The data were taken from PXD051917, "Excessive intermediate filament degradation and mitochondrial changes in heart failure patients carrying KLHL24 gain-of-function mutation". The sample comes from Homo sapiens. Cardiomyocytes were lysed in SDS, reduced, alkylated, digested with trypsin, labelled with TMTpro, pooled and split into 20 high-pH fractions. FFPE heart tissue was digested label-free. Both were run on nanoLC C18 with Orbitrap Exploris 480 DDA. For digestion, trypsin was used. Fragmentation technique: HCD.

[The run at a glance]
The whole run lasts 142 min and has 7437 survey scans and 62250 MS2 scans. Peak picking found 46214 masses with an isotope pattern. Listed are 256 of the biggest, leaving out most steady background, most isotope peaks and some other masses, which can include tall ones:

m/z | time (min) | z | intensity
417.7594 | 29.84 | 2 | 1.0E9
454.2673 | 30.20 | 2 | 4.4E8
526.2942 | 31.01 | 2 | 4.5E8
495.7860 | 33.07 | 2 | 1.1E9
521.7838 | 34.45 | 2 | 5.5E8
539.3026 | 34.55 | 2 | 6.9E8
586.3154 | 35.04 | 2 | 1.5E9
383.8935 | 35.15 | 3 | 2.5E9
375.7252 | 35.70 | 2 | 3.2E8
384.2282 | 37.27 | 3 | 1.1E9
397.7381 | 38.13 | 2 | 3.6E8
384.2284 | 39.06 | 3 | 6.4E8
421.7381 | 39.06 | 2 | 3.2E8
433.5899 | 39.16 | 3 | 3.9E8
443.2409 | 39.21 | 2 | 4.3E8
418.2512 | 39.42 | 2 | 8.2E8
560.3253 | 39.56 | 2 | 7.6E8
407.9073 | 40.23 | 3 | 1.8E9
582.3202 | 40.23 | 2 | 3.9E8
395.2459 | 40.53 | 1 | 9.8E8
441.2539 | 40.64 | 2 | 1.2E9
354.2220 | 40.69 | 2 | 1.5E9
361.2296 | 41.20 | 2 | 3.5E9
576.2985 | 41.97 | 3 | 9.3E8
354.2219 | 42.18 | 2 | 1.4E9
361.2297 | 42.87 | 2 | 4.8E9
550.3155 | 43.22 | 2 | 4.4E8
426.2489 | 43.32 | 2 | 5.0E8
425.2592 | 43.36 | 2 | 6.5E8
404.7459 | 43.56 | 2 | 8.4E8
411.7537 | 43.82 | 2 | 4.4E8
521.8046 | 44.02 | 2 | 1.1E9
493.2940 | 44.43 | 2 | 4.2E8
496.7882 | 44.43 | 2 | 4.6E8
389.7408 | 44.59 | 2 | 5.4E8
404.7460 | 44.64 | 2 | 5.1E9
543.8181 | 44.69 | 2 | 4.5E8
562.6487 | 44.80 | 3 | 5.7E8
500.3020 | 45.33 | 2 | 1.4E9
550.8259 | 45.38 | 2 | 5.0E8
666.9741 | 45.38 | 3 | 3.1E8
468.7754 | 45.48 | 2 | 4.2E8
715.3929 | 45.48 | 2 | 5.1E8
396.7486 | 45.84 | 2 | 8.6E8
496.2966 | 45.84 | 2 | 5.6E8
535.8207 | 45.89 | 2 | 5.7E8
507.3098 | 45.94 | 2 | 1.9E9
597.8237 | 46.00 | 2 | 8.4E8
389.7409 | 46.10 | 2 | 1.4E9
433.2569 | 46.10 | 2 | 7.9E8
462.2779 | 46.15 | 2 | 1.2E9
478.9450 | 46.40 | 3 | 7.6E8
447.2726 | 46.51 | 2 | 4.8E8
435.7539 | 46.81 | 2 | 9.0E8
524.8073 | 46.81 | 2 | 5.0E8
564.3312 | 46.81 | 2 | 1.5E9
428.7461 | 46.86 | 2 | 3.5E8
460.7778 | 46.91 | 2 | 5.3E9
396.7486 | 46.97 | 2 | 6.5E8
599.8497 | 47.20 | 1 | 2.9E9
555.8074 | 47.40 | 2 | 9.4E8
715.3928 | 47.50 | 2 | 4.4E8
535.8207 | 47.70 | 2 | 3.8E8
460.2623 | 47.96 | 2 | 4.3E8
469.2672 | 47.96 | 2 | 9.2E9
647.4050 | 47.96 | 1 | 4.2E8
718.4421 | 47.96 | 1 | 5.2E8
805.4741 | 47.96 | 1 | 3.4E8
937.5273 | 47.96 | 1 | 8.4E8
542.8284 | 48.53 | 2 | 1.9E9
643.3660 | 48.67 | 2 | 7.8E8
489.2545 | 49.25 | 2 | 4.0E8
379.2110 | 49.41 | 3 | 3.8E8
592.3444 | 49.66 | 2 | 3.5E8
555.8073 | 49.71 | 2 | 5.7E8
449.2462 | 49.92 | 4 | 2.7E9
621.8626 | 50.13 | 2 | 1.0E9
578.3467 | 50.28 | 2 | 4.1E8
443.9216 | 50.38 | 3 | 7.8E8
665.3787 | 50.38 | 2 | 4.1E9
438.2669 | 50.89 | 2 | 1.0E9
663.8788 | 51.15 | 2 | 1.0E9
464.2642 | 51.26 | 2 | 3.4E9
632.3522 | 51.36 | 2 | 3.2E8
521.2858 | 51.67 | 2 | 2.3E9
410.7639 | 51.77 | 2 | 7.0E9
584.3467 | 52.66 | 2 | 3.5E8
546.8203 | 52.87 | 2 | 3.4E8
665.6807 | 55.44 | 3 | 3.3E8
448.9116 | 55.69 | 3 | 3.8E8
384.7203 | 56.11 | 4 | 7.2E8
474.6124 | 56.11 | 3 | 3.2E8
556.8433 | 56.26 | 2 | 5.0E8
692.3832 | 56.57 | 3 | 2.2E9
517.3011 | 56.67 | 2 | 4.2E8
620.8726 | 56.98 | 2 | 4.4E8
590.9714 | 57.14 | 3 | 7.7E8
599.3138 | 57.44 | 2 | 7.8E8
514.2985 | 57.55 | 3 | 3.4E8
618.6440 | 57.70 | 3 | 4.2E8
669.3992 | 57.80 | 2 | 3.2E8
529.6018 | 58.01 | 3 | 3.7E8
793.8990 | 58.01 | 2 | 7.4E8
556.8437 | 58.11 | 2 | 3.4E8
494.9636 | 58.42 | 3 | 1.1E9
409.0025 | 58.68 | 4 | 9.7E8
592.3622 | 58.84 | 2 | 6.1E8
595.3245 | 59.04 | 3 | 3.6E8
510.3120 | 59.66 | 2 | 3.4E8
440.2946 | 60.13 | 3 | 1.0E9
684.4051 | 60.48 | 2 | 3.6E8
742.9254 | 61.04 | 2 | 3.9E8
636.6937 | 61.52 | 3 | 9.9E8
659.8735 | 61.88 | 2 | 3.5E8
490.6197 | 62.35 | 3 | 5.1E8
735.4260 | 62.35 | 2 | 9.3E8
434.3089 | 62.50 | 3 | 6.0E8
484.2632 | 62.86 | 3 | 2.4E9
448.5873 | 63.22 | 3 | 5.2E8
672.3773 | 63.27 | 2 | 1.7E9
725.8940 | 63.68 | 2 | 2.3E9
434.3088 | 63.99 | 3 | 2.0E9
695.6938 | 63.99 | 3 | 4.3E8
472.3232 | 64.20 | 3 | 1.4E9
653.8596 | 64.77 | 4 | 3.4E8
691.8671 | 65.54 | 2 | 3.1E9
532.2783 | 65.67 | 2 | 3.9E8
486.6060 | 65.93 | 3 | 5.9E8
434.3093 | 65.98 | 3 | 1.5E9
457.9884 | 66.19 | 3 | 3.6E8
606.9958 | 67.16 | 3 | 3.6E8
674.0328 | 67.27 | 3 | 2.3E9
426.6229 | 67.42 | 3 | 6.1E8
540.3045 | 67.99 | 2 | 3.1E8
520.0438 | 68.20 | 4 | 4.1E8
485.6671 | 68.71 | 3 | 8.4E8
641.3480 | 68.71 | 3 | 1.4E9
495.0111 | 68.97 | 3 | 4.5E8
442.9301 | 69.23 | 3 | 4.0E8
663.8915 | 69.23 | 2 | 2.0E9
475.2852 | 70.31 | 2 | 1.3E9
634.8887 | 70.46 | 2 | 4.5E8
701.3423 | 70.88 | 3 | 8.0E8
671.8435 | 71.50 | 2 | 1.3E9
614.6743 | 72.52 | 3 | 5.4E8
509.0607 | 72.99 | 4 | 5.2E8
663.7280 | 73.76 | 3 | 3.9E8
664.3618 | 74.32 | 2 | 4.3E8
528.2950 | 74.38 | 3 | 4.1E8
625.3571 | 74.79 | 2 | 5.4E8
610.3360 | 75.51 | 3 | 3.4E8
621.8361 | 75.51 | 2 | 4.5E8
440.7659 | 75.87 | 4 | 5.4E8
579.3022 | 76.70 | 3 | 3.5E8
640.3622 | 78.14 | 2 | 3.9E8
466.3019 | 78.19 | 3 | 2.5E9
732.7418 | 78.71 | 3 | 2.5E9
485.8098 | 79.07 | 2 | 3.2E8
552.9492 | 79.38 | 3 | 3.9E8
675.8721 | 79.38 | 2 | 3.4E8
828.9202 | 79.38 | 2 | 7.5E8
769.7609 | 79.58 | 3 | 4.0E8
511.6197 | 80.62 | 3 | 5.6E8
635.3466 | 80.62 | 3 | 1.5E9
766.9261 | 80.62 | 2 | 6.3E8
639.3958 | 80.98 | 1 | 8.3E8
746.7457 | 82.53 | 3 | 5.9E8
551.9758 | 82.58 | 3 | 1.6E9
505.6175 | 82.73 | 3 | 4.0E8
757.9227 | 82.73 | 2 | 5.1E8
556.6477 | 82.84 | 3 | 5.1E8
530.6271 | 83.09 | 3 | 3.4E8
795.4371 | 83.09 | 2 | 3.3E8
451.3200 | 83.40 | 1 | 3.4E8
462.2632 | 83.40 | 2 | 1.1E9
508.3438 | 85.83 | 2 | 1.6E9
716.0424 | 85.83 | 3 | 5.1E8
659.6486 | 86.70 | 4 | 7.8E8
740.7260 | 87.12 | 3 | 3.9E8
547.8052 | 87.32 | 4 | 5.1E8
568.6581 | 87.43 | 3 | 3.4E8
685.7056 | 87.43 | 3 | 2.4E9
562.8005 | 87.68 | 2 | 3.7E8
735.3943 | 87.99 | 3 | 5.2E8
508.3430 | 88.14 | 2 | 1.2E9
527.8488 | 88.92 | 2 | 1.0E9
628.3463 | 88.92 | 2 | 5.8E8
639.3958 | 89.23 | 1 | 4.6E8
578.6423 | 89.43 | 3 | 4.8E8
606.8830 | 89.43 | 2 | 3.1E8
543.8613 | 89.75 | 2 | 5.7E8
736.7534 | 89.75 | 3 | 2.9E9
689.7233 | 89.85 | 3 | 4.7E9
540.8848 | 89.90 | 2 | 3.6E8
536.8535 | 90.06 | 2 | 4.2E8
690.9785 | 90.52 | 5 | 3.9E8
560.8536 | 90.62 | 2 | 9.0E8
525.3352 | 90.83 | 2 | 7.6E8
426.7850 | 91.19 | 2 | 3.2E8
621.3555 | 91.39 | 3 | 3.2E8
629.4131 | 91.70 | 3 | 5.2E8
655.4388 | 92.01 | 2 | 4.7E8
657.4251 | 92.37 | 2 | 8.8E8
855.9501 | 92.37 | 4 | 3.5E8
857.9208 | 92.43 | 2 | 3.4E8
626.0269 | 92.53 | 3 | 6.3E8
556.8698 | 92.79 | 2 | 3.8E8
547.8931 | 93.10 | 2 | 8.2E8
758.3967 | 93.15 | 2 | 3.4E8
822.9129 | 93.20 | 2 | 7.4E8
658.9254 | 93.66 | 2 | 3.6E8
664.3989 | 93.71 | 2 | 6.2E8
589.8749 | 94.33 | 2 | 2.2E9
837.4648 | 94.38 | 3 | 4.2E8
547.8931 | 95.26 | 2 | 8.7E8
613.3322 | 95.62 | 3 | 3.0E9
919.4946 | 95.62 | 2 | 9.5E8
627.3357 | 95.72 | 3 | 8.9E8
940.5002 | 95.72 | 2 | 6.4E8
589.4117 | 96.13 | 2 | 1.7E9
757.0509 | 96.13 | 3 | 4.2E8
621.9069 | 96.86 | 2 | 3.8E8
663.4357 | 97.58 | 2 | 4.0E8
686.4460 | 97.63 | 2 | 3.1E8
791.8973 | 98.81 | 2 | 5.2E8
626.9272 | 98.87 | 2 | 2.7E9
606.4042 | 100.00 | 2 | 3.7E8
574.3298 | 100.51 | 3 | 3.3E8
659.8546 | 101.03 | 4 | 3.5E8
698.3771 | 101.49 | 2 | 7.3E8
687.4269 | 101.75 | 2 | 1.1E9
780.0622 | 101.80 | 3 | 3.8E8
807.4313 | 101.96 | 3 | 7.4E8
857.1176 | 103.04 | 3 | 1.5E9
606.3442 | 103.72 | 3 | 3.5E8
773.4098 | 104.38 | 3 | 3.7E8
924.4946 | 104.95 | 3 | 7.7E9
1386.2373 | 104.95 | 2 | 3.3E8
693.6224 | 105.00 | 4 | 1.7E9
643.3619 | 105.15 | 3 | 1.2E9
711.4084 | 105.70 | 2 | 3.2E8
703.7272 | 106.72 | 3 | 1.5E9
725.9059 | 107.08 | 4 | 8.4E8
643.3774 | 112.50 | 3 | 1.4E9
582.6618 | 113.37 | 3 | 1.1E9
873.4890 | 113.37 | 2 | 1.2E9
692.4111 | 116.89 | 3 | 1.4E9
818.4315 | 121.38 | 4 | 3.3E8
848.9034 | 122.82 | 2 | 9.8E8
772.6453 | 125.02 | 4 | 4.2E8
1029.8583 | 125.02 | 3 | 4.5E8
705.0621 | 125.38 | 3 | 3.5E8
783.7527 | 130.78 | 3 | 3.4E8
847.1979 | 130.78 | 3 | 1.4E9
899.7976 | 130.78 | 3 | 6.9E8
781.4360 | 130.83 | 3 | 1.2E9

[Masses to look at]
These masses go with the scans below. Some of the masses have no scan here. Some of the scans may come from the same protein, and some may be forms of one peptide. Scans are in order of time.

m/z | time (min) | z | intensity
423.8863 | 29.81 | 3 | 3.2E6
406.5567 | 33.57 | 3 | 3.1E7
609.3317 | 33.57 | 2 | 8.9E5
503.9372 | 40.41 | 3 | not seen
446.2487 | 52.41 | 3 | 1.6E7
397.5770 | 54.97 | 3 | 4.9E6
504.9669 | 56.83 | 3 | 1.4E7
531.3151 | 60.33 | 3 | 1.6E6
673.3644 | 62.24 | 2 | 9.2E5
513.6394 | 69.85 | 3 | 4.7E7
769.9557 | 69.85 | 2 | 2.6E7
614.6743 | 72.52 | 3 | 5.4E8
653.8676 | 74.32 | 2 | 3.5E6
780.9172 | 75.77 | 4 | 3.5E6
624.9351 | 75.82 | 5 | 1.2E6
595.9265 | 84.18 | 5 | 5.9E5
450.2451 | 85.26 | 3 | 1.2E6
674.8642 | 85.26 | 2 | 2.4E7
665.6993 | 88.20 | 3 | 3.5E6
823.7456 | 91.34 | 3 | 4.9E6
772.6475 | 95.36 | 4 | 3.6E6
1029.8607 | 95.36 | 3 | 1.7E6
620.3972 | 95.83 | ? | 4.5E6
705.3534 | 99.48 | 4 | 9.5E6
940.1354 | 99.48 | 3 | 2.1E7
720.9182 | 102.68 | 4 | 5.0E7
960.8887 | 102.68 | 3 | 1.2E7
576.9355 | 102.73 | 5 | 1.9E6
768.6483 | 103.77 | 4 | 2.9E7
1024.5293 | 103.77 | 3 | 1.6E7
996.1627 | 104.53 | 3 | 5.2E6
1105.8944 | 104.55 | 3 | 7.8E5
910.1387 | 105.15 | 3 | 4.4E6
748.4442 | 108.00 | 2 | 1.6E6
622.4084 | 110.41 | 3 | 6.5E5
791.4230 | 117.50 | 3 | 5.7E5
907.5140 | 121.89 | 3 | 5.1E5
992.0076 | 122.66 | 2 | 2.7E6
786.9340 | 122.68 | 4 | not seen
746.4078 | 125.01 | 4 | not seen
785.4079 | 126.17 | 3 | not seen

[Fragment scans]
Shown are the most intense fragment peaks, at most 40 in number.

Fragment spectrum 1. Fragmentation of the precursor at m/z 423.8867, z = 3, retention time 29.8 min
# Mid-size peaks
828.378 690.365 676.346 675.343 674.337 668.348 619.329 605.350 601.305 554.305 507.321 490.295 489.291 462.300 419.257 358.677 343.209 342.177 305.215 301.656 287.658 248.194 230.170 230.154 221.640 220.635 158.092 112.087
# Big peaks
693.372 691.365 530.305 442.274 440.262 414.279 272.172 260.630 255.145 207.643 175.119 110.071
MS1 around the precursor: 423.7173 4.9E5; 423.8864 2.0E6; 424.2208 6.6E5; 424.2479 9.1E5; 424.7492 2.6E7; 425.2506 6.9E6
Peak identities:
- 175.12: y1 +R
- 272.17: y2 +P
- 343.21: y3 +A
- 440.26: y4 +P
- 220.64: y4++
- 554.31: y5 +N
- 668.35: y6 +N
- 828.38: y7 +C[+57.0215]
- 442.27: b1 +[+304.2071]-H
- 221.64: b1++
- 301.66: b2++ +C[+57.0215]
- 358.68: b3++ +N
- 158.09: y1-NH3
- 255.15: y2-NH3
- 414.28: a1
- 110.07: imm. H
- 112.09: imm. R-NH3
- 305.22: whole tag
Suggested sequence: [+304.2071]-HC[+57.0215]NNPAPR (99%)

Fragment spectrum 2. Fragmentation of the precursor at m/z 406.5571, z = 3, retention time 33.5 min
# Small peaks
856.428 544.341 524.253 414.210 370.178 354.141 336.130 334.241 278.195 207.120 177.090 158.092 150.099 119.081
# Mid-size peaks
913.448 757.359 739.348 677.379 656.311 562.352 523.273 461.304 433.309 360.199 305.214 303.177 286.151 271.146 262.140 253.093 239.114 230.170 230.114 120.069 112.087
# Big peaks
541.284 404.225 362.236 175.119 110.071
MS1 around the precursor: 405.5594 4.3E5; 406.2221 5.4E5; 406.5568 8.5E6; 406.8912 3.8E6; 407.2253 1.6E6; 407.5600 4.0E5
Peak identities:
- 175.12: y1 +R
- 303.18: y2 +Q
- 404.23: y3 +T
- 541.28: y4 +H
- 271.15: y4++
- 656.31: y5 +D
- 757.36: y6 +T
- 856.43: y7 +V
- 362.24: b1 +[+304.2071]-G
- 461.30: b2 +V
- 562.35: b3 +T
- 677.38: b4 +D
- 158.09: y1-NH3
- 286.15: y2-NH3
- 523.27: y4-H2O
- 524.25: y4-NH3
- 262.14: y4-H2O++
- 739.35: y6-H2O
- 370.18: y6-H2O++
- 544.34: b3-H2O
- 334.24: a1
- 433.31: a2
- 230.11: TQ internal
- 239.11: HT internal
- 253.09: DH internal
- 336.13: TDH-H2O internal
- 354.14: TDH internal
- 110.07: imm. H
- 112.09: imm. R-NH3
- 305.21: whole tag
Suggested sequence: [+304.2071]-GVTDHTQR (99%)

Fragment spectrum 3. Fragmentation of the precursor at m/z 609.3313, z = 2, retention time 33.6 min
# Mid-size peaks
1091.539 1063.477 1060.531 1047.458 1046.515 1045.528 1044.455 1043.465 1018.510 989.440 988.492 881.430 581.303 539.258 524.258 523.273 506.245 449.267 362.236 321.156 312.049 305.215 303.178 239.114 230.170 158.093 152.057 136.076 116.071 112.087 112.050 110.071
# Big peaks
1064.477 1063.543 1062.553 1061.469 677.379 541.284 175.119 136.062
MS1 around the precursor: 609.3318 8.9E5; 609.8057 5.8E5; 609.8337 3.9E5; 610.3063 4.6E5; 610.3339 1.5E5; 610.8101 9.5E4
The same neutral mass as scan 2, at another charge and at about the same time. Recurring here: scan 2's b1, b4, y1, y2 and y4.
Peak identities:
- 175.12: y1 +R
- 303.18: y2 +Q
- 541.28: y4 +HT
- 362.24: b1 +[+304.2071]-G
- 677.38: b4 +VTD
- 158.09: y1-NH3
- 523.27: y4-H2O
- 524.26: y4-NH3
- 110.07: imm. H
- 112.09: imm. R-NH3
- 305.22: whole tag
Suggested sequence: [+304.2071]-GVTDHTQR (99%)

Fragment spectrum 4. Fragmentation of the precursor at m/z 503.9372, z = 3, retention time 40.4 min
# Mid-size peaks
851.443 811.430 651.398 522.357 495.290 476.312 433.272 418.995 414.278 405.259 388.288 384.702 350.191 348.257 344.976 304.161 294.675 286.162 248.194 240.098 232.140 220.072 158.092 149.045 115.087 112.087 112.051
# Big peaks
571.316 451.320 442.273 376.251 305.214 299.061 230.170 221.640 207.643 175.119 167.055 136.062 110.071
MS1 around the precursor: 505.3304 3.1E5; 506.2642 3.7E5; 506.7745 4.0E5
Peak identities:
- 451.32: y1 +K[+304.2071]
- 522.36: y2 +A
- 651.40: y3 +E
- 811.43: y4 +C[+57.0215]
- 442.27: b1 +[+304.2071]-H
- 221.64: b1++
- 571.32: b2 +E
- 286.16: b2++
- 350.19: b3++ +Q
- 414.28: a1
- 110.07: imm. H
- 305.21: whole tag
Suggested sequence: [+304.2071]-HEQC[+57.0215]EAK[+304.2071] (99%)

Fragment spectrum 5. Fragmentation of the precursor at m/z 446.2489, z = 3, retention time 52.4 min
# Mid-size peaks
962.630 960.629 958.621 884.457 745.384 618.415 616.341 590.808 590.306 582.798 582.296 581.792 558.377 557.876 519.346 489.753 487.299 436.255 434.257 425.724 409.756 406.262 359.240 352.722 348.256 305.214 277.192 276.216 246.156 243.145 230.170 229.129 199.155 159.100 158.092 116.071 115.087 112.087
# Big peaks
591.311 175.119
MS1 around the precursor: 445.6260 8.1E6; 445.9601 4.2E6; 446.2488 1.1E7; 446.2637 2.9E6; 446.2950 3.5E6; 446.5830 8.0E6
Peak identities:
- 175.12: y1 +R
- 246.16: y2 +A
- 359.24: y3 +L
- 487.30: y4 +Q
- 616.34: y5 +E
- 745.38: y6 +E
- 436.26: b1 +[+304.2071]-M
- 425.72: b4++ +REE
- 489.75: b5++ +Q
- 158.09: y1-NH3
- 229.13: y2-NH3
- 884.46: y7-NH3
- 112.09: imm. R-NH3
- 305.21: whole tag
Suggested sequence: [+304.2071]-MREEQLAR (99%)

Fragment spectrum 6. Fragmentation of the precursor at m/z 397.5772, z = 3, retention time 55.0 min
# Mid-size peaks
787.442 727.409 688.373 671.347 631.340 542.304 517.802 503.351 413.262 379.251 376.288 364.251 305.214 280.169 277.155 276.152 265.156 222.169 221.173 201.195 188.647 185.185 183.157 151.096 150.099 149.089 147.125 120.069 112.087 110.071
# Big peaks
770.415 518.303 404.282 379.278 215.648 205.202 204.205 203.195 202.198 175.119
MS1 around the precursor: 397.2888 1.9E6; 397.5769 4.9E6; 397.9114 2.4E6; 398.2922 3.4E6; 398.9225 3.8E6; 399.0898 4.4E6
Peak identities:
- 175.12: y1 +R
- 215.65: y3++ +VR
- 280.17: y4++ +E
- 688.37: y5 +E
- 787.44: y6 +V
- 404.28: b1 +[+304.2071]-V
- 503.35: b2 +V
- 413.26: y3-NH3
- 542.30: y4-NH3
- 671.35: y5-NH3
- 770.42: y6-NH3
- 376.29: a1
- 112.09: imm. R-NH3
- 305.21: whole tag
Suggested sequence: [+304.2071]-VVEEVRR (98%)

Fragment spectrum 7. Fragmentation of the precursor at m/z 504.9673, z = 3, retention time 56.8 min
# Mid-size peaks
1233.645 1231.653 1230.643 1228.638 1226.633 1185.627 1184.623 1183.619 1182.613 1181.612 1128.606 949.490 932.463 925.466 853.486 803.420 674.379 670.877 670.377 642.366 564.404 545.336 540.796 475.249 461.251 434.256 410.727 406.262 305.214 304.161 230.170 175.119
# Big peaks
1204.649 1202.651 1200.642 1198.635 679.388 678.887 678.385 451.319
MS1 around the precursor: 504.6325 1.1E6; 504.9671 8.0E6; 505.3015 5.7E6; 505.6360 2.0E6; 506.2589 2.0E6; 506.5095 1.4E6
Peak identities:
- 451.32: y1 +K[+304.2071]
- 564.40: y2 +L
- 406.26: b1 +[+304.2071]-T
- 410.73: b4++ +REE
- 949.49: b5 +E
- 475.25: b5++
- 545.34: b2-NH3
- 674.38: b3-NH3
- 803.42: b4-NH3
- 932.46: b5-NH3
- 305.21: whole tag
Suggested sequence: [+304.2071]-TREEELK[+304.2071] (98%)

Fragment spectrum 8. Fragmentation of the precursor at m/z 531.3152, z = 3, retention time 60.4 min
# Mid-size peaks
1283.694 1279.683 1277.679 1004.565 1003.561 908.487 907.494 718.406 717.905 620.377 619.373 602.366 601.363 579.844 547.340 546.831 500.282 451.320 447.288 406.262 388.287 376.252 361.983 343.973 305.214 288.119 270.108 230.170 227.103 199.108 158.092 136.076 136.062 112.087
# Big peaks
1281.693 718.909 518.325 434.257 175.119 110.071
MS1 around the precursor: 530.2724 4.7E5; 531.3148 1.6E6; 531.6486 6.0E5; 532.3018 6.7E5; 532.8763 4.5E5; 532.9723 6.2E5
Peak identities:
- 175.12: y1 +R
- 500.28: y4 +PID
- 579.84: y7++ +PEK[+304.2071]
- 434.26: b1 +[+304.2071]-E
- 546.83: b4++ +PEK[+304.2071]
- 158.09: y1-NH3
- 406.26: a1
- 112.09: imm. R-NH3
- 305.21: whole tag
Suggested sequence: [+304.2071]-EPEK[+304.2071]PIDR (90%)

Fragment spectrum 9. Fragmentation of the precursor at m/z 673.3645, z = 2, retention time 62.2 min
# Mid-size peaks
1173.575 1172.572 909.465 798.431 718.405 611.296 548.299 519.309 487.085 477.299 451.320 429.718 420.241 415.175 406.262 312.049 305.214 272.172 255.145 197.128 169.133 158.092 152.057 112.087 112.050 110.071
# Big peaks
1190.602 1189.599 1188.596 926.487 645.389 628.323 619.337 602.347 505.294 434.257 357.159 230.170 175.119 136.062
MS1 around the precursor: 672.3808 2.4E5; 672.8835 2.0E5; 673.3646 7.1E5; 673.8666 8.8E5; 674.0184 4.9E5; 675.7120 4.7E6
Peak identities:
- 175.12: y1 +R
- 272.17: y2 +P
- 628.32: y5 +PVC[+57.0215]
- 798.43: y7 +AV
- 926.49: y8 +Q
- 420.24: b1 +[+304.2071]-D
- 548.30: b2 +Q
- 619.34: b3 +A
- 718.41: b4 +V
- 158.09: y1-NH3
- 255.15: y2-NH3
- 415.18: y3-NH3
- 611.30: y5-NH3
- 909.47: y8-NH3
- 357.16: PVC[+57.0215] internal
- 112.09: imm. R-NH3
- 305.21: whole tag
Suggested sequence: [+304.2071]-DQAVPVC[+57.0215]PR (99%)

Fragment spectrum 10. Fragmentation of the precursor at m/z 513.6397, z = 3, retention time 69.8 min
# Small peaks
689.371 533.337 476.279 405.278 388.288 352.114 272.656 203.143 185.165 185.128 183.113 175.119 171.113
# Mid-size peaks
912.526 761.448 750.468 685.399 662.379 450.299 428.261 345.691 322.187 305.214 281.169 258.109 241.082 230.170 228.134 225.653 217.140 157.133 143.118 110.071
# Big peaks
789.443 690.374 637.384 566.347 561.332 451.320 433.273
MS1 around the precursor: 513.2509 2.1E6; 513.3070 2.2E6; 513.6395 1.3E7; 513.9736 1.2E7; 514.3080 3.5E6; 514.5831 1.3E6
Peak identities:
- 451.32: y1 +K[+304.2071]
- 566.35: y2 +D
- 637.38: y3 +A
- 750.47: y4 +I
- 433.27: b1 +[+304.2071]-Q
- 561.33: b2 +Q
- 690.37: b3 +E
- 789.44: b4 +V
- 405.28: a1
- 533.34: a2
- 662.38: a3
- 761.45: a4
- 157.13: IA-CO internal
- 185.13: IA internal
- 258.11: QE internal
- 305.21: whole tag
Suggested sequence: [+304.2071]-QQEVIADK[+304.2071] (99%)

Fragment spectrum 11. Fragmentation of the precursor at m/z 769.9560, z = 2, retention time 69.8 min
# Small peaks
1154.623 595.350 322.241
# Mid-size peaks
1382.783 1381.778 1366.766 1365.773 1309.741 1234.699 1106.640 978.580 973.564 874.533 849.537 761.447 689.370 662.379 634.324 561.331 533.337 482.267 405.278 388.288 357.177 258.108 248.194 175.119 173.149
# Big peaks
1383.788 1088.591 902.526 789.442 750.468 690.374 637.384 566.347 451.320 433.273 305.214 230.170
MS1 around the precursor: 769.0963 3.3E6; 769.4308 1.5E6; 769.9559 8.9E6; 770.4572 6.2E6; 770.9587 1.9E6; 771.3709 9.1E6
The same neutral mass as scan 10, in a different charge state and at about the same time. The peaks in common include scan 10's b1, b2, b3, b4, y1, y2, y3 and y4.
Peak identities:
- 451.32: y1 +K[+304.2071]
- 566.35: y2 +D
- 637.38: y3 +A
- 750.47: y4 +I
- 849.54: y5 +V
- 978.58: y6 +E
- 1106.64: y7 +Q
- 433.27: b1 +[+304.2071]-Q
- 561.33: b2 +Q
- 690.37: b3 +E
- 789.44: b4 +V
- 902.53: b5 +I
- 973.56: b6 +A
- 1088.59: b7 +D
- 405.28: a1
- 533.34: a2
- 662.38: a3
- 874.53: a5
- 761.45: p-NH3++
- 258.11: QE internal
- 357.18: QEV internal
- 305.21: whole tag
Suggested sequence: [+304.2071]-QQEVIADK[+304.2071] (99%)

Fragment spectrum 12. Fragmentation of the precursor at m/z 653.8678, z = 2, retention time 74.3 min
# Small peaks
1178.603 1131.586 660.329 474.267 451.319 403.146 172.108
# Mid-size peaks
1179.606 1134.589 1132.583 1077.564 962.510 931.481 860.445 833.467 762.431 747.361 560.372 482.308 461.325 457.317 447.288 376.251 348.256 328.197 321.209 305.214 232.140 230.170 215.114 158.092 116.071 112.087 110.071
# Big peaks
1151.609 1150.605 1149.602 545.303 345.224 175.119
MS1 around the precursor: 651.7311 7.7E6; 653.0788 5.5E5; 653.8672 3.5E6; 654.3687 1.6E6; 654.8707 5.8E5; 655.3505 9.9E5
Peak identities:
- 175.12: y1 +R
- 232.14: y2 +G
- 345.22: y3 +L
- 474.27: y4 +E
- 545.30: y5 +A
- 660.33: y6 +D
- 747.36: y7 +S
- 860.45: y8 +L
- 931.48: y9 +A
- 376.25: b1 +[+304.2071]-A
- 447.29: b2 +A
- 560.37: b3 +L
- 762.43: b5 +SD
- 833.47: b6 +A
- 962.51: b7 +E
- 158.09: y1-NH3
- 215.11: y2-NH3
- 328.20: y3-NH3
- 348.26: a1
- 403.15: SDAE internal
- 112.09: imm. R-NH3
- 305.21: whole tag
Suggested sequence: [+304.2071]-AALSDAELGR (99%)

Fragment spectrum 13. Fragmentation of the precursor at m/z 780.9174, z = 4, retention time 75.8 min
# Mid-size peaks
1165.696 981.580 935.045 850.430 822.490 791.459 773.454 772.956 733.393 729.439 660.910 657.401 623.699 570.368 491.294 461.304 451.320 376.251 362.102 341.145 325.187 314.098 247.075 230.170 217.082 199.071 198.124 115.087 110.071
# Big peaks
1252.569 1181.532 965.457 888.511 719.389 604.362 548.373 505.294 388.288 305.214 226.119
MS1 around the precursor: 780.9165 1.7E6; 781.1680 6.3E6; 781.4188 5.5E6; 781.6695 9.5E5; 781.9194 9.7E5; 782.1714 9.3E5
Peak identities:
- 451.32: y1 +K[+304.2071]
- 548.37: y2 +P
- 791.46: y5 +GGE
- 888.51: y6 +P
- 660.91: y7++ +K[+304.2071]
- 729.44: y8++ +H
- 772.96: y9++ +S
- 822.49: y10++ +V
- 935.05: y12++ +PQ
- 623.70: y12+++
- 376.25: b1 +[+304.2071]-A
- 505.29: b2 +E
- 604.36: b3 +V
- 719.39: b4 +D
- 850.43: b5 +M
- 965.46: b6 +D
- 1181.53: b8 +TD
- 1252.57: b9 +A
- 773.45: y5-H2O
- 198.12: PQ-CO internal
- 199.07: DT-H2O internal
- 217.08: DT internal
- 226.12: PQ internal
- 247.08: DM internal
- 325.19: PQV internal
- 341.15: PGGE internal
- 362.10: DMD internal
- 570.37: HK[+304.2071] internal
- 657.40: SHK[+304.2071] internal
- 981.58: PQVSHK[+304.2071] internal
- 110.07: imm. H
- 305.21: whole tag
Suggested sequence: [+304.2071]-AEVDMDTDAPQVSHK[+304.2071]PGGEPK[+304.2071] (99%)

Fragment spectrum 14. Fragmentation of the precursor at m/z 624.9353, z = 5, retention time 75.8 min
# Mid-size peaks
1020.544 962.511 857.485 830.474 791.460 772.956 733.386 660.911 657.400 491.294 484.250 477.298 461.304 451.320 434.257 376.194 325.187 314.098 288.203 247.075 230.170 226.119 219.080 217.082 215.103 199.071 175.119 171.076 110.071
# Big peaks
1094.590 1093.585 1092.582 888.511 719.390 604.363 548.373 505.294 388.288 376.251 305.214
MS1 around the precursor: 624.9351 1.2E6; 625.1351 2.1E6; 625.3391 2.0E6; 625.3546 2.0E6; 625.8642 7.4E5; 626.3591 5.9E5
The same neutral mass as scan 13, at another charge and at about the same time. Recurring here: scan 13's b3, b4, y1, y2, y5, y6, y7++ and y9++.
Peak identities:
- 451.32: y1 +K[+304.2071]
- 548.37: y2 +P
- 791.46: y5 +GGE
- 888.51: y6 +P
- 660.91: y7++ +K[+304.2071]
- 772.96: y9++ +SH
- 376.25: b1 +[+304.2071]-A
- 505.29: b2 +E
- 604.36: b3 +V
- 719.39: b4 +D
- 477.30: a2
- 199.07: DT-H2O internal
- 215.10: VD internal
- 217.08: DT internal
- 219.08: DM-CO internal
- 226.12: PQ internal
- 247.08: DM internal
- 325.19: PQV internal
- 657.40: SHK[+304.2071] internal
- 110.07: imm. H
- 305.21: whole tag
Suggested sequence: [+304.2071]-AEVDMDTDAPQVSHK[+304.2071]PGGEPK[+304.2071] (99%)

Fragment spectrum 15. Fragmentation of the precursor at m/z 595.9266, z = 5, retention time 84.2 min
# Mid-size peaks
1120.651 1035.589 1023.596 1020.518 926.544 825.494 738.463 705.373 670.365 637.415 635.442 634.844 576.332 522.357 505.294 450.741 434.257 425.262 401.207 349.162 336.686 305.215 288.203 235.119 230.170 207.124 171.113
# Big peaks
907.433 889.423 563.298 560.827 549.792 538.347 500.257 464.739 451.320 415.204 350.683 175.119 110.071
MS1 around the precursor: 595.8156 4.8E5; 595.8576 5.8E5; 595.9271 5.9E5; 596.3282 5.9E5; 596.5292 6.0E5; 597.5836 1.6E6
Peak identities:
- 175.12: y1 +R
- 288.20: y2 +I
- 425.26: y3 +H
- 538.35: y4 +I
- 637.42: y5 +V
- 738.46: y6 +T
- 825.49: y7 +S
- 926.54: y8 +T
- 1023.60: y9 +P
- 1120.65: y10 +P
- 560.83: y10++
- 434.26: b1 +[+304.2071]-E
- 563.30: b2 +E
- 350.68: b3++ +H
- 415.20: b4++ +E
- 464.74: b5++ +V
- 500.26: b6++ +A
- 549.79: b7++ +V
- 634.84: b9++ +LG
- 670.37: b10++ +A
- 171.11: VA internal
- 207.12: PH-CO internal
- 235.12: PH internal
- 349.16: PHN internal
- 110.07: imm. H
- 305.22: whole tag
Suggested sequence: [+304.2071]-EEHEVAVLGAPHNPAPPTSTVIHIR (99%)

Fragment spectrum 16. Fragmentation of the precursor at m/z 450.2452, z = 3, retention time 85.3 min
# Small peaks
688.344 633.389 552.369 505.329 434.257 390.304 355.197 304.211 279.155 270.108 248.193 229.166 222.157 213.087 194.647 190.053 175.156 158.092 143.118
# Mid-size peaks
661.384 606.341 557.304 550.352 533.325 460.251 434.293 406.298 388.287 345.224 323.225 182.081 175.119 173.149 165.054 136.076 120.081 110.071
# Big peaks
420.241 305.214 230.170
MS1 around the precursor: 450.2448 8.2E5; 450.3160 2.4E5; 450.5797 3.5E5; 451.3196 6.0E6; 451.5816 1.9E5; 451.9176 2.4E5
Peak identities:
- 175.12: y1 +R
- 345.22: y3 +GI
- 460.25: y4 +D
- 557.30: y5 +P
- 279.16: y5++
- 688.34: y6 +M
- 420.24: b1 +[+304.2071]-D
- 533.33: b2 +I
- 661.38: b3 +Q
- 158.09: y1-NH3
- 505.33: a2
- 633.39: a3
- 270.11: PDG internal
- 305.21: whole tag
Suggested sequence: [+304.2071]-DIQMPDGIR (99%)

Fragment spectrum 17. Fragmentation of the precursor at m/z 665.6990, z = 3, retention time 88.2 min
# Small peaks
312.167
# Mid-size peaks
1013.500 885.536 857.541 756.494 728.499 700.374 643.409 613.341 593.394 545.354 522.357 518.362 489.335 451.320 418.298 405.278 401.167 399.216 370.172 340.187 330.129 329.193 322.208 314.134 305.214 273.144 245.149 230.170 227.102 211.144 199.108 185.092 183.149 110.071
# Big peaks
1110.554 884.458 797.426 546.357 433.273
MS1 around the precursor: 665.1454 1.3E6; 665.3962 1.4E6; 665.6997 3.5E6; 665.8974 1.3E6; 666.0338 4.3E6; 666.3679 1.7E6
Peak identities:
- 329.19: y3 +GPR
- 613.34: y6 +GQV
- 700.37: y7 +S
- 797.43: y8 +P
- 399.22: y8++
- 884.46: y9 +S
- 1013.50: y10 +E
- 1110.55: y11 +P
- 433.27: b1 +[+304.2071]-Q
- 546.36: b2 +L
- 643.41: b3 +P
- 756.49: b4 +L
- 885.54: b5 +E
- 312.17: y3-NH3
- 405.28: a1
- 518.36: a2
- 728.50: a4
- 857.54: a5
- 183.15: LP-CO internal
- 185.09: SP internal
- 199.11: EP-CO internal
- 211.14: LP internal
- 227.10: EP internal
- 314.13: PES internal
- 340.19: PLE internal
- 370.17: PSGQ internal
- 401.17: ESPS internal
- 305.21: whole tag
Suggested sequence: [+304.2071]-QLPLEPESPSGQVGPR (99%)

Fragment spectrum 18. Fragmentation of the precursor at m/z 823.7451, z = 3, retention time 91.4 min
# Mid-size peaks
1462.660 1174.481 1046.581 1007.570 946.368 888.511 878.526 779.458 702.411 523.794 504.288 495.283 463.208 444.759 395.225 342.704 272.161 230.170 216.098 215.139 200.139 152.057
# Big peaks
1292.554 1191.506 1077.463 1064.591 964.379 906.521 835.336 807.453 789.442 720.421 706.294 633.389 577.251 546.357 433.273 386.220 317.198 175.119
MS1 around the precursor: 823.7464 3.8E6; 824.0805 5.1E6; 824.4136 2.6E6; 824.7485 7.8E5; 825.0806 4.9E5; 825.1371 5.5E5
Peak identities:
- 175.12: y1 +R
- 463.21: y3 +C[+57.0215]Q
- 577.25: y4 +N
- 706.29: y5 +E
- 835.34: y6 +E
- 964.38: y7 +E
- 1077.46: y8 +I
- 1191.51: y9 +N
- 1292.55: y10 +T
- 1462.66: y12 +GL
- 433.27: b1 +[+304.2071]-Q
- 546.36: b2 +L
- 633.39: b3 +S
- 720.42: b4 +S
- 807.45: b5 +S
- 906.52: b6 +V
- 1007.57: b7 +T
- 1064.59: b8 +G
- 946.37: y7-H2O
- 1174.48: y9-NH3
- 702.41: b4-H2O
- 789.44: b5-H2O
- 888.51: b6-H2O
- 1046.58: b8-H2O
- 779.46: a5
- 878.53: a6
- 215.14: LT internal
- 216.10: TN internal
- 272.16: TGL internal
Suggested sequence: [+304.2071]-QLSSSVTGLTNIEEENC[+57.0215]QR (99%)

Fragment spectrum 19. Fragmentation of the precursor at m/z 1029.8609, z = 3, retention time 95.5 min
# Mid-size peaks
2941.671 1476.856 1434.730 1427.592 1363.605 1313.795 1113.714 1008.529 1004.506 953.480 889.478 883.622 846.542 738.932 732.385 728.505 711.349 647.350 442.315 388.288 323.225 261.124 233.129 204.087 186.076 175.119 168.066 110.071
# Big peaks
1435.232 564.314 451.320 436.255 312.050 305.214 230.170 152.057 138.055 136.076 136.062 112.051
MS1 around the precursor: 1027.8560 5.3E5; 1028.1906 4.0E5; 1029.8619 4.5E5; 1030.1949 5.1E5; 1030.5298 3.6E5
Peak identities:
- 451.32: y1 +K[+304.2071]
- 883.62: y2 +K[+304.2071]
- 442.32: y2++
- 1113.71: y4 +TE
- 1313.80: y6 +AE
- 1476.86: y7 +Y
- 738.93: y7++
- 436.26: b1 +[+304.2071]-M
- 564.31: b2 +Q
- 711.35: b3 +M[+15.9949]
- 953.48: b5 +LE
- 1427.59: b9
- 647.35: b3-CH4SO
- 889.48: b5-CH4SO
- 1004.51: b6-CH4SO
- 1363.61: b9-CH4SO
- 1008.53: p-CH4SO+++
- 136.08: imm. Y
- 305.21: whole tag
Suggested sequence: [+304.2071]-MQM[+15.9949]LEDEDDLAYAETEK[+304.2071]K[+304.2071] (99%)

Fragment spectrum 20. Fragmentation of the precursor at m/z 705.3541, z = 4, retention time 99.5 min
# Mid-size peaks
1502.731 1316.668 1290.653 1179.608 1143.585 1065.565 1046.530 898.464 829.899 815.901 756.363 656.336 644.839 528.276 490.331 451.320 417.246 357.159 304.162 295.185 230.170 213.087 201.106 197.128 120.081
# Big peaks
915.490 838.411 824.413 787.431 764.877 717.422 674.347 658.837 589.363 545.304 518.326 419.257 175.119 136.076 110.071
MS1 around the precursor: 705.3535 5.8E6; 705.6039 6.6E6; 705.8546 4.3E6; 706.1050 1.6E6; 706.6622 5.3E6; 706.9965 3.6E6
Peak identities:
- 175.12: y1 +R
- 304.16: y2 +E
- 417.25: y3 +L
- 545.30: y4 +Q
- 674.35: y5 +E
- 787.43: y6 +I
- 915.49: y7 +Q
- 1046.53: y8 +M
- 1143.59: y9 +P
- 1290.65: y10 +F
- 1502.73: y12 +PD
- 419.26: b1 +[+304.2071]-N
- 518.33: b2 +V
- 589.36: b3 +A
- 717.42: b4 +Q
- 1065.57: b7 +YNA
- 1179.61: b8 +N
- 1316.67: b9 +H
- 658.84: b9++
- 764.88: b11++ +PD
- 838.41: b12++ +F
- 528.28: y4-NH3
- 656.34: y5-H2O
- 898.46: y7-NH3
- 756.36: b11-NH3++
- 829.90: b12-NH3++
- 490.33: a2
- 213.09: PD internal
- 357.16: PMQ internal
- 110.07: imm. H
- 120.08: imm. F
- 136.08: imm. Y
Suggested sequence: [+304.2071]-NVAQYNANHPDFPMQIEQLER (99%)

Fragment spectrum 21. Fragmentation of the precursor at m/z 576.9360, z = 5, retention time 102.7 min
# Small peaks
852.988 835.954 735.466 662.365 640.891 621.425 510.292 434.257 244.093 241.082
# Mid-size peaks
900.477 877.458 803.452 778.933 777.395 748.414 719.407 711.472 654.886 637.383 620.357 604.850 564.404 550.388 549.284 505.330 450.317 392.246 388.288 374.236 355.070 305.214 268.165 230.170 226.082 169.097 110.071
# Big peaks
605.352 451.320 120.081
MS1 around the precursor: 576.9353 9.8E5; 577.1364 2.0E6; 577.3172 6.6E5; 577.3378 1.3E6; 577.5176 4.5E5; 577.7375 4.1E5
Peak identities:
- 451.32: y1 +K[+304.2071]
- 550.39: y2 +V
- 621.43: y3 +A
- 735.47: y4 +N
- 434.26: b1 +[+304.2071]-E
- 549.28: b2 +D
- 662.37: b3 +L
- 777.40: b4 +D
- 605.35: b5++ +K[+304.2071]
- 654.89: b6++ +V
- 719.41: b7++ +E
- 803.45: b9++ +PA
- 852.99: b10++ +V
- 169.10: PA internal
- 268.17: PAV internal
- 510.29: PAVIE internal
- 305.21: whole tag
Suggested sequence: [+304.2071]-EDLDK[+304.2071]VEPAVIEAQNAVK[+304.2071] (99%)
Probably co-isolated: [+304.2071]-SLDQEIARPLENENQEFLK[+304.2071] [z=5] - b2 505.33, y2 564.40, b3 620.36, y3 711.47, b4 748.41, b5 877.46

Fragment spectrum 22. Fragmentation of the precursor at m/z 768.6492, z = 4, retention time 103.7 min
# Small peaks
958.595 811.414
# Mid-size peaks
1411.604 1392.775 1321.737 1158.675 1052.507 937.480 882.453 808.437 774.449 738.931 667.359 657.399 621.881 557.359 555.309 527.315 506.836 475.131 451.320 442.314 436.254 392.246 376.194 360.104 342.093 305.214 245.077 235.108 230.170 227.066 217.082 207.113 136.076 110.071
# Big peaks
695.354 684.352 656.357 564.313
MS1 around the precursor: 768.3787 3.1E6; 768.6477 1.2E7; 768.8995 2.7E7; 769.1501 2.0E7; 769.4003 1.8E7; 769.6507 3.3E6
Against scan 19, the neutral mass is about 15.99 Da lighter. The peaks in common include that scan's b1, b2, y1, y2++ and y7++. Shifted by that mass: scan 19's b3 to 695.35, b5 to 937.48, b9 to 1411.60.
Peak identities:
- 451.32: y1 +K[+304.2071]
- 442.31: y2++ +K[+304.2071]
- 506.84: y3++ +E
- 557.36: y4++ +T
- 621.88: y5++ +E
- 657.40: y6++ +A
- 738.93: y7++ +Y
- 774.45: y8++ +A
- 436.25: b1 +[+304.2071]-M
- 564.31: b2 +Q
- 695.35: b3 +M
- 808.44: b4 +L
- 937.48: b5 +E
- 1052.51: b6 +D
- 1411.60: b9 +EDD
- 667.36: a3
- 207.11: AY-CO internal
- 217.08: ED-CO internal
- 227.07: ED-H2O internal
- 235.11: AY internal
- 245.08: ED internal
- 342.09: DED-H2O internal
- 360.10: DED internal
- 475.13: DEDD internal
- 136.08: imm. Y
- 305.21: whole tag
Suggested sequence: [+304.2071]-MQMLEDEDDLAYAETEK[+304.2071]K[+304.2071] (99%)

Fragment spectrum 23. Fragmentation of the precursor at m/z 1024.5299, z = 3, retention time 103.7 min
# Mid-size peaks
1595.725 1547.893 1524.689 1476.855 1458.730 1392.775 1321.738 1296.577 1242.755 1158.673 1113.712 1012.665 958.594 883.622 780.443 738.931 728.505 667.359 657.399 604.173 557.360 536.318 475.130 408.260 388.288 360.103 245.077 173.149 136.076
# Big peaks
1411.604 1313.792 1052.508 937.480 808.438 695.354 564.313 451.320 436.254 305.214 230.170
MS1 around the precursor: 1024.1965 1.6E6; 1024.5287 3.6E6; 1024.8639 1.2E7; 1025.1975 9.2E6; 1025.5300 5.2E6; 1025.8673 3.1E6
The same neutral mass as scan 22, at another charge and at about the same time. The peaks in common include that scan's b4, b5, b6, b9, y1, y4++, y6++ and y7++.
Peak identities:
- 451.32: y1 +K[+304.2071]
- 883.62: y2 +K[+304.2071]
- 1012.67: y3 +E
- 1113.71: y4 +T
- 557.36: y4++
- 1242.76: y5 +E
- 1313.79: y6 +A
- 657.40: y6++
- 1476.86: y7 +Y
- 738.93: y7++
- 1547.89: y8 +A
- 436.25: b1 +[+304.2071]-M
- 564.31: b2 +Q
- 695.35: b3 +M
- 808.44: b4 +L
- 937.48: b5 +E
- 1052.51: b6 +D
- 1296.58: b8 +ED
- 1411.60: b9 +D
- 1524.69: b10 +L
- 1595.73: b11 +A
- 408.26: a1
- 536.32: a2
- 667.36: a3
- 780.44: a4
- 245.08: ED internal
- 360.10: DED internal
- 475.13: DEDD internal
- 136.08: imm. Y
- 305.21: whole tag
Suggested sequence: [+304.2071]-MQMLEDEDDLAYAETEK[+304.2071]K[+304.2071] (99%)

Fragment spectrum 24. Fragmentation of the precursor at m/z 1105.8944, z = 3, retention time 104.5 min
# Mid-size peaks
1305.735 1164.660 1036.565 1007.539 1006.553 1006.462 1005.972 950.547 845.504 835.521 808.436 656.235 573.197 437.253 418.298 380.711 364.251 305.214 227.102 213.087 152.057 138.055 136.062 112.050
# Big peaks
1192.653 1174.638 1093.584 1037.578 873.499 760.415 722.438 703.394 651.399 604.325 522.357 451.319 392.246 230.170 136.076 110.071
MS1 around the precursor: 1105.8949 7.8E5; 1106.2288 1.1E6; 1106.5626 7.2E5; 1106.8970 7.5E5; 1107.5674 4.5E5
Peak identities:
- 451.32: y1 +K[+304.2071]
- 522.36: y2 +A
- 651.40: y3 +E
- 722.44: y4 +A
- 835.52: y5 +L
- 950.55: y6 +D
- 1037.58: y7 +S
- 1174.64: y8 +H
- 1005.97: y15++
- 392.25: b1 +[+304.2071]-S
- 604.33: b3 +PD
- 703.39: b4 +V
- 760.42: b5 +G
- 873.50: b6 +L
- 1036.57: b7 +Y
- 1093.58: b8 +G
- 1192.65: b9 +V
- 1305.74: b10 +I
- 364.25: a1
- 845.50: a6
- 1164.66: a9
- 213.09: PD internal
- 227.10: PE internal
- 573.20: PEC[+57.0215]GE internal
- 110.07: imm. H
- 136.08: imm. Y
- 305.21: whole tag
Suggested sequence: [+304.2071]-SPDVGLYGVIPEC[+57.0215]GETYHSDLAEAK[+304.2071] (99%)

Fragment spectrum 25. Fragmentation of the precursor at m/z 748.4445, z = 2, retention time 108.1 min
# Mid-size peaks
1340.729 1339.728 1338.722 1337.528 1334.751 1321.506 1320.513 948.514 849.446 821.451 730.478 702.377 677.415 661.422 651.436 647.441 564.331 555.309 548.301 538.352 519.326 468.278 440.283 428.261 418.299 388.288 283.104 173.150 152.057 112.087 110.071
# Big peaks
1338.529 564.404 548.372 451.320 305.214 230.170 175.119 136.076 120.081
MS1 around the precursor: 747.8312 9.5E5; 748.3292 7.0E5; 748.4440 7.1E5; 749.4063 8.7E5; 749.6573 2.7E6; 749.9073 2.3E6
Peak identities:
- 451.32: y1 +K[+304.2071]
- 548.37: y2 +P
- 647.44: y3 +V
- 468.28: b1 +[+304.2071]-Y
- 555.31: b2 +S
- 702.38: b3 +F
- 849.45: b4 +F
- 948.51: b5 +V
- 440.28: a1
- 821.45: a4
- 120.08: imm. F
- 136.08: imm. Y
- 305.21: whole tag
Suggested sequence: [+304.2071]-YSFFVPK[+304.2071] (99%)

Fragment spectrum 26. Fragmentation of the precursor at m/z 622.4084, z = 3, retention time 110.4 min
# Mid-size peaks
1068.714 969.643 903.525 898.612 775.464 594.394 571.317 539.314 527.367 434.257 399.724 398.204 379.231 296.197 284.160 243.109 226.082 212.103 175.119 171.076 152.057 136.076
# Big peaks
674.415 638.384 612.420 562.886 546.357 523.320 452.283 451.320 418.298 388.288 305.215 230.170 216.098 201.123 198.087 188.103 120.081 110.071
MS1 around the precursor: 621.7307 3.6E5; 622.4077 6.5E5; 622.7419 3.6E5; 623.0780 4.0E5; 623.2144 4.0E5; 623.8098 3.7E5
Peak identities:
- 451.32: y1 +K[+304.2071]
- 527.37: y4++ +GLK[+304.2071]
- 562.89: y5++ +A
- 612.42: y6++ +V
- 216.10: b2 +NT
- 198.09: b2-H2O
- 398.20: b4-H2O
- 188.10: a2
- 305.22: whole tag
Suggested sequence: NTISLLVAGLK[+304.2071]K[+304.2071] (90%)

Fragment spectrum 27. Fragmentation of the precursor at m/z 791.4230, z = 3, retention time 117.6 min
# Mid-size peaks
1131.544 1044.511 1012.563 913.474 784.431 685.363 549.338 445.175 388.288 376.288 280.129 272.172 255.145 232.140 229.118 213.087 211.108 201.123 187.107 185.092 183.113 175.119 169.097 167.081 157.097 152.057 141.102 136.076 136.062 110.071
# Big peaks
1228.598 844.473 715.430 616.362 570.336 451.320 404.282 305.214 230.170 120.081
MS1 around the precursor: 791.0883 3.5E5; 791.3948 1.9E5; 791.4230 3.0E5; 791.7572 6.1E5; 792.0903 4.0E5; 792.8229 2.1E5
Peak identities:
- 175.12: y1 +R
- 272.17: y2 +P
- 570.34: y5 +VQA
- 685.36: y6 +D
- 784.43: y7 +V
- 913.47: y8 +E
- 1044.51: y9 +M
- 1131.54: y10 +S
- 1228.60: y11 +P
- 404.28: b1 +[+304.2071]-V
- 616.36: b3 +PD
- 715.43: b4 +V
- 844.47: b5 +E
- 255.15: y2-NH3
- 1012.56: b7-H2O
- 376.29: a1
- 141.10: AP-CO internal
- 157.10: PS-CO internal
- 167.08: PS-H2O internal
- 169.10: AP internal
- 183.11: SL-H2O internal
- 185.09: PS internal
- 187.11: VS internal
- 201.12: SL internal
- 211.11: VE-H2O internal
- 213.09: PD internal
- 229.12: VE internal
- 445.18: PSME internal
- 305.21: whole tag
Suggested sequence: [+304.2071]-VPDVEVSLPSMEVDVQAPR as its M+1 isotope (99%)

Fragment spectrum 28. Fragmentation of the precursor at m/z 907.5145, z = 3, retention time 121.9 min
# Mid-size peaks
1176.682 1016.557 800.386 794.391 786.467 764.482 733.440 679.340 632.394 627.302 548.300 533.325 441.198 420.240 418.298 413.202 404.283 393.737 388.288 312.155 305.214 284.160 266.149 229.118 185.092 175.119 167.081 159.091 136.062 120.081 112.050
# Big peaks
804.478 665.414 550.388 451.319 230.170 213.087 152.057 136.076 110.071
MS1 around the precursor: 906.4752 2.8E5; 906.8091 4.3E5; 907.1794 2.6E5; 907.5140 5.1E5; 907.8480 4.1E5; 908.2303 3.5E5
Peak identities:
- 451.32: y1 +K[+304.2071]
- 550.39: y2 +V
- 665.41: y3 +D
- 764.48: y4 +V
- 1176.68: y8
- 404.28: b1 +[+304.2071]-V
- 533.33: b2 +E
- 632.39: b3 +V
- 733.44: b4 +T
- 804.48: b5 +A
- 1016.56: b7 +PD
- 786.47: b5-H2O
- 167.08: PS-H2O internal
- 185.09: PS internal
- 213.09: PD internal
- 229.12: EV internal
- 266.15: PSV-H2O internal
- 284.16: PSV internal
- 312.16: PDV internal
- 413.20: PSVE internal
- 441.20: PDVE internal
- 627.30: PDVEVS internal
- 305.21: whole tag
Suggested sequence: [+304.2071]-VEVTAPDVEVSLPSVEVDVK[+304.2071] as its M+1 isotope (99%)

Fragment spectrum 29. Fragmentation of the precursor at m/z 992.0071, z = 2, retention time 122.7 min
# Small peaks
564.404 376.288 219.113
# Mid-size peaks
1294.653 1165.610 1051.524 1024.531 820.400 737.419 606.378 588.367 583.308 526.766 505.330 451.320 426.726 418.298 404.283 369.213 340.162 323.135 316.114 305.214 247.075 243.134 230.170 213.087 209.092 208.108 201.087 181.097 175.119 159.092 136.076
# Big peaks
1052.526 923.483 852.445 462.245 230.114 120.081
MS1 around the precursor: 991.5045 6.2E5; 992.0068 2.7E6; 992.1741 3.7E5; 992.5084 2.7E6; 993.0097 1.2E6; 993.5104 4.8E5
Peak identities: no ion series assigned
Suggested sequence: unknown

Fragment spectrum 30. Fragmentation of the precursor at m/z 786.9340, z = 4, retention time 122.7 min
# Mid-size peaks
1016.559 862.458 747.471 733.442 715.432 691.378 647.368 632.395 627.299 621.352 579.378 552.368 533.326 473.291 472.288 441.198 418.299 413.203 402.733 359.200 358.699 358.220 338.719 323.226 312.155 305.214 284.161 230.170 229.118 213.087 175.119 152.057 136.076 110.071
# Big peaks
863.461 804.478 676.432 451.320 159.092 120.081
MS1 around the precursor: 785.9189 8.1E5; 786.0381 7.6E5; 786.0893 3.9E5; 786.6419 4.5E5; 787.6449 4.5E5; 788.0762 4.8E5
Peak identities:
- 451.32: y1 +K[+304.2071]
- 579.38: y3 +GA
- 676.43: y4 +P
- 338.72: y4++
- 747.47: y5 +A
- 533.33: b2 +[+304.2071]-VE
- 632.40: b3 +V
- 733.44: b4 +T
- 804.48: b5 +A
- 1016.56: b7 +PD
- 715.43: b4-H2O
- 284.16: PSV internal
- 312.16: PDV internal
- 413.20: PSVE internal
- 441.20: PDVE internal
- 627.30: PDVEVS internal
- 305.21: whole tag
Suggested sequence: [+304.2071]-VEVTAPDVEVSLPSVEVDVEAPGAK[+304.2071] (90%)

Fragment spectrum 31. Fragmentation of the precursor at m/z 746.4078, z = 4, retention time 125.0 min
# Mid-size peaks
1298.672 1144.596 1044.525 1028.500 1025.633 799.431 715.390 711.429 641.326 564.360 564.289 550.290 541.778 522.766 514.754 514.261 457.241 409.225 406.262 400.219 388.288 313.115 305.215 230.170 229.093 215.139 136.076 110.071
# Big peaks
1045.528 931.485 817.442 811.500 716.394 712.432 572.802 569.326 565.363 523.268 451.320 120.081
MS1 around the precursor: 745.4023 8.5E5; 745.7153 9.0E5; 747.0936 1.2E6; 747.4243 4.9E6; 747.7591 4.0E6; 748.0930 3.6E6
Peak identities: no ion series assigned
Suggested sequence: unidentified

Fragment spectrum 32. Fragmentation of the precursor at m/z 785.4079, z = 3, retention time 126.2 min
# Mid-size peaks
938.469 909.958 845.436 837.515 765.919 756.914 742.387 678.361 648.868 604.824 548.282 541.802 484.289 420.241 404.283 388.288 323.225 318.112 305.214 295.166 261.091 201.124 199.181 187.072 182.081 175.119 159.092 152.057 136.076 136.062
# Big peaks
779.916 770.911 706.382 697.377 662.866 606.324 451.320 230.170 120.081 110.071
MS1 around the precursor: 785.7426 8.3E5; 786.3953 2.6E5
Peak identities:
- 182.08: y1 +Y
- 295.17: y2 +I
- 420.24: b1 +[+304.2071]-D
- 484.29: b3++ +K[+304.2071]D
- 541.80: b4++ +D
- 606.32: b5++ +E
- 662.87: b6++ +L
- 706.38: b7++ +S
- 779.92: b8++ +F
- 845.44: b9++ +M
- 909.96: b10++ +E
- 938.47: b11++ +G
- 697.38: b7-H2O++
- 770.91: b8-H2O++
- 187.07: EG internal
- 201.12: LS internal
- 261.09: ME internal
- 318.11: MEG internal
- 120.08: imm. F
- 136.08: imm. Y
- 305.21: whole tag
Suggested sequence: [+304.2071]-DK[+304.2071]DDELSFMEGAIIY (99%)

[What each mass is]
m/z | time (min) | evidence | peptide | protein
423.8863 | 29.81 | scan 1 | [+304.2071]-HC[+57.0215]NNPAPR | ADAMTS5
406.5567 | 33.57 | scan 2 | [+304.2071]-GVTDHTQR | DYNC1H1
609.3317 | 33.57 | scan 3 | [+304.2071]-GVTDHTQR | DYNC1H1
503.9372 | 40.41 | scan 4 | [+304.2071]-HEQC[+57.0215]EAK[+304.2071] | ADAMTS5
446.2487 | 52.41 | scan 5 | [+304.2071]-MREEQLAR | MAP7D1 (or a close relative)
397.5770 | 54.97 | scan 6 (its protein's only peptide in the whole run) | [+304.2071]-VVEEVRR | LPCAT4 (rests on one peptide)
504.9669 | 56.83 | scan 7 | [+304.2071]-TREEELK[+304.2071] | MMS19
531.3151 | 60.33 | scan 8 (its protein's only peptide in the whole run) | [+304.2071]-EPEK[+304.2071]PIDR | SAP18 (rests on one peptide)
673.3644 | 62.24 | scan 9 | [+304.2071]-DQAVPVC[+57.0215]PR | MAP7D1
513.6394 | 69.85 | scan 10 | [+304.2071]-QQEVIADK[+304.2071] | DYNC1H1
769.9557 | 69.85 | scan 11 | [+304.2071]-QQEVIADK[+304.2071] | DYNC1H1
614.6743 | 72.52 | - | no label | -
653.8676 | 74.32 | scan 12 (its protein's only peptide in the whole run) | [+304.2071]-AALSDAELGR | PRR36 (rests on one peptide)
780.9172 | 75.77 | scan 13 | [+304.2071]-AEVDMDTDAPQVSHK[+304.2071]PGGEPK[+304.2071] | DYNC1H1
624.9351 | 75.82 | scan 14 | [+304.2071]-AEVDMDTDAPQVSHK[+304.2071]PGGEPK[+304.2071] | DYNC1H1
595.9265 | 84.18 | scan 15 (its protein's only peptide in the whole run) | [+304.2071]-EEHEVAVLGAPHNPAPPTSTVIHIR | IFITM3 (rests on one peptide)
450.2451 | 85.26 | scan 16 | [+304.2071]-DIQMPDGIR | DYNC1H1
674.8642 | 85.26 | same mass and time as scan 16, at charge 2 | [+304.2071]-DIQMPDGIR | DYNC1H1
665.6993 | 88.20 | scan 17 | [+304.2071]-QLPLEPESPSGQVGPR | MAP7D1 (or a close relative)
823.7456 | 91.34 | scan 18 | [+304.2071]-QLSSSVTGLTNIEEENC[+57.0215]QR | IQGAP1
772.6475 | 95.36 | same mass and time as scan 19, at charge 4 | [+304.2071]-MQM[+15.9949]LEDEDDLAYAETEK[+304.2071]K[+304.2071] | DYNC1H1
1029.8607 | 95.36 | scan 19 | [+304.2071]-MQM[+15.9949]LEDEDDLAYAETEK[+304.2071]K[+304.2071] | DYNC1H1
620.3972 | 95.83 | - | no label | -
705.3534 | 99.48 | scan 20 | [+304.2071]-NVAQYNANHPDFPMQIEQLER | DYNC1H1
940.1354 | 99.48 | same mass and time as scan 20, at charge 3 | [+304.2071]-NVAQYNANHPDFPMQIEQLER | DYNC1H1
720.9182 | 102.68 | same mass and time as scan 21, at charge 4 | [+304.2071]-EDLDK[+304.2071]VEPAVIEAQNAVK[+304.2071] | DYNC1H1
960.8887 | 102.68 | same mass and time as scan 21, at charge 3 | [+304.2071]-EDLDK[+304.2071]VEPAVIEAQNAVK[+304.2071] | DYNC1H1
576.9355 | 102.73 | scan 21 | [+304.2071]-EDLDK[+304.2071]VEPAVIEAQNAVK[+304.2071] | DYNC1H1
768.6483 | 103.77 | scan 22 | [+304.2071]-MQMLEDEDDLAYAETEK[+304.2071]K[+304.2071] | DYNC1H1
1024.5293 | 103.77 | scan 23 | [+304.2071]-MQMLEDEDDLAYAETEK[+304.2071]K[+304.2071] | DYNC1H1
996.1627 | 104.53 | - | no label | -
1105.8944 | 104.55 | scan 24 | [+304.2071]-SPDVGLYGVIPEC[+57.0215]GETYHSDLAEAK[+304.2071] | IQGAP1
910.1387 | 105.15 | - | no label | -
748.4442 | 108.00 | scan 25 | [+304.2071]-YSFFVPK[+304.2071] | ADAMTS5
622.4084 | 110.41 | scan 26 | NTISLLVAGLK[+304.2071]K[+304.2071] | DYNC1H1
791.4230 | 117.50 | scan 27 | [+304.2071]-VPDVEVSLPSMEVDVQAPR as its M+1 isotope | AHNAK2
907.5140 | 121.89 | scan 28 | [+304.2071]-VEVTAPDVEVSLPSVEVDVK[+304.2071] as its M+1 isotope | AHNAK2
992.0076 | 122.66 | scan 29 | no label | -
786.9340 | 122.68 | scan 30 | [+304.2071]-VEVTAPDVEVSLPSVEVDVEAPGAK[+304.2071] | AHNAK2
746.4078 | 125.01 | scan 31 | no label | -
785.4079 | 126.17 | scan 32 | [+304.2071]-DK[+304.2071]DDELSFMEGAIIY | ABI1

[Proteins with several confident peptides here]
- Scans 1, 4 and 25: 3 peptides of A disintegrin and metalloproteinase with thrombospondin motifs 5 (ADAMTS5, Q9UNA0). These scans cover residues 593-600, 630-636 and 847-853 of its 930 residues.
- Scans 2, 3, 10, 11, 13, 14, 16, 19, 20, 21, 22, 23 and 26: 8 peptides of Cytoplasmic dynein 1 heavy chain 1 (DYNC1H1, Q14204). These scans cover residues 799-810, 934-954, 2468-2488, 3267-3274, 3280-3297, 3848-3855, 4293-4301 and 4346-4363 of its 4646 residues.
- Scans 5, 9 and 17: 3 peptides of Isoform 4 of MAP7 domain-containing protein 1 (MAP7D1, Q3KQU3-4). These scans cover residues 63-78, 323-331 and 599-606 of its 808 residues. 2 of the peptides could also come from a close relative.
- Scans 18 and 24: 2 peptides of Ras GTPase-activating-like protein IQGAP1 (IQGAP1, P46940). These scans cover residues 478-496 and 648-672 of its 1657 residues.
- Scans 27, 28 and 30: 3 peptides of Protein AHNAK2 (AHNAK2, Q8IVF2). These scans cover residues 1445-1469, 2109-2127 and 2270-2289 of its 5795 residues.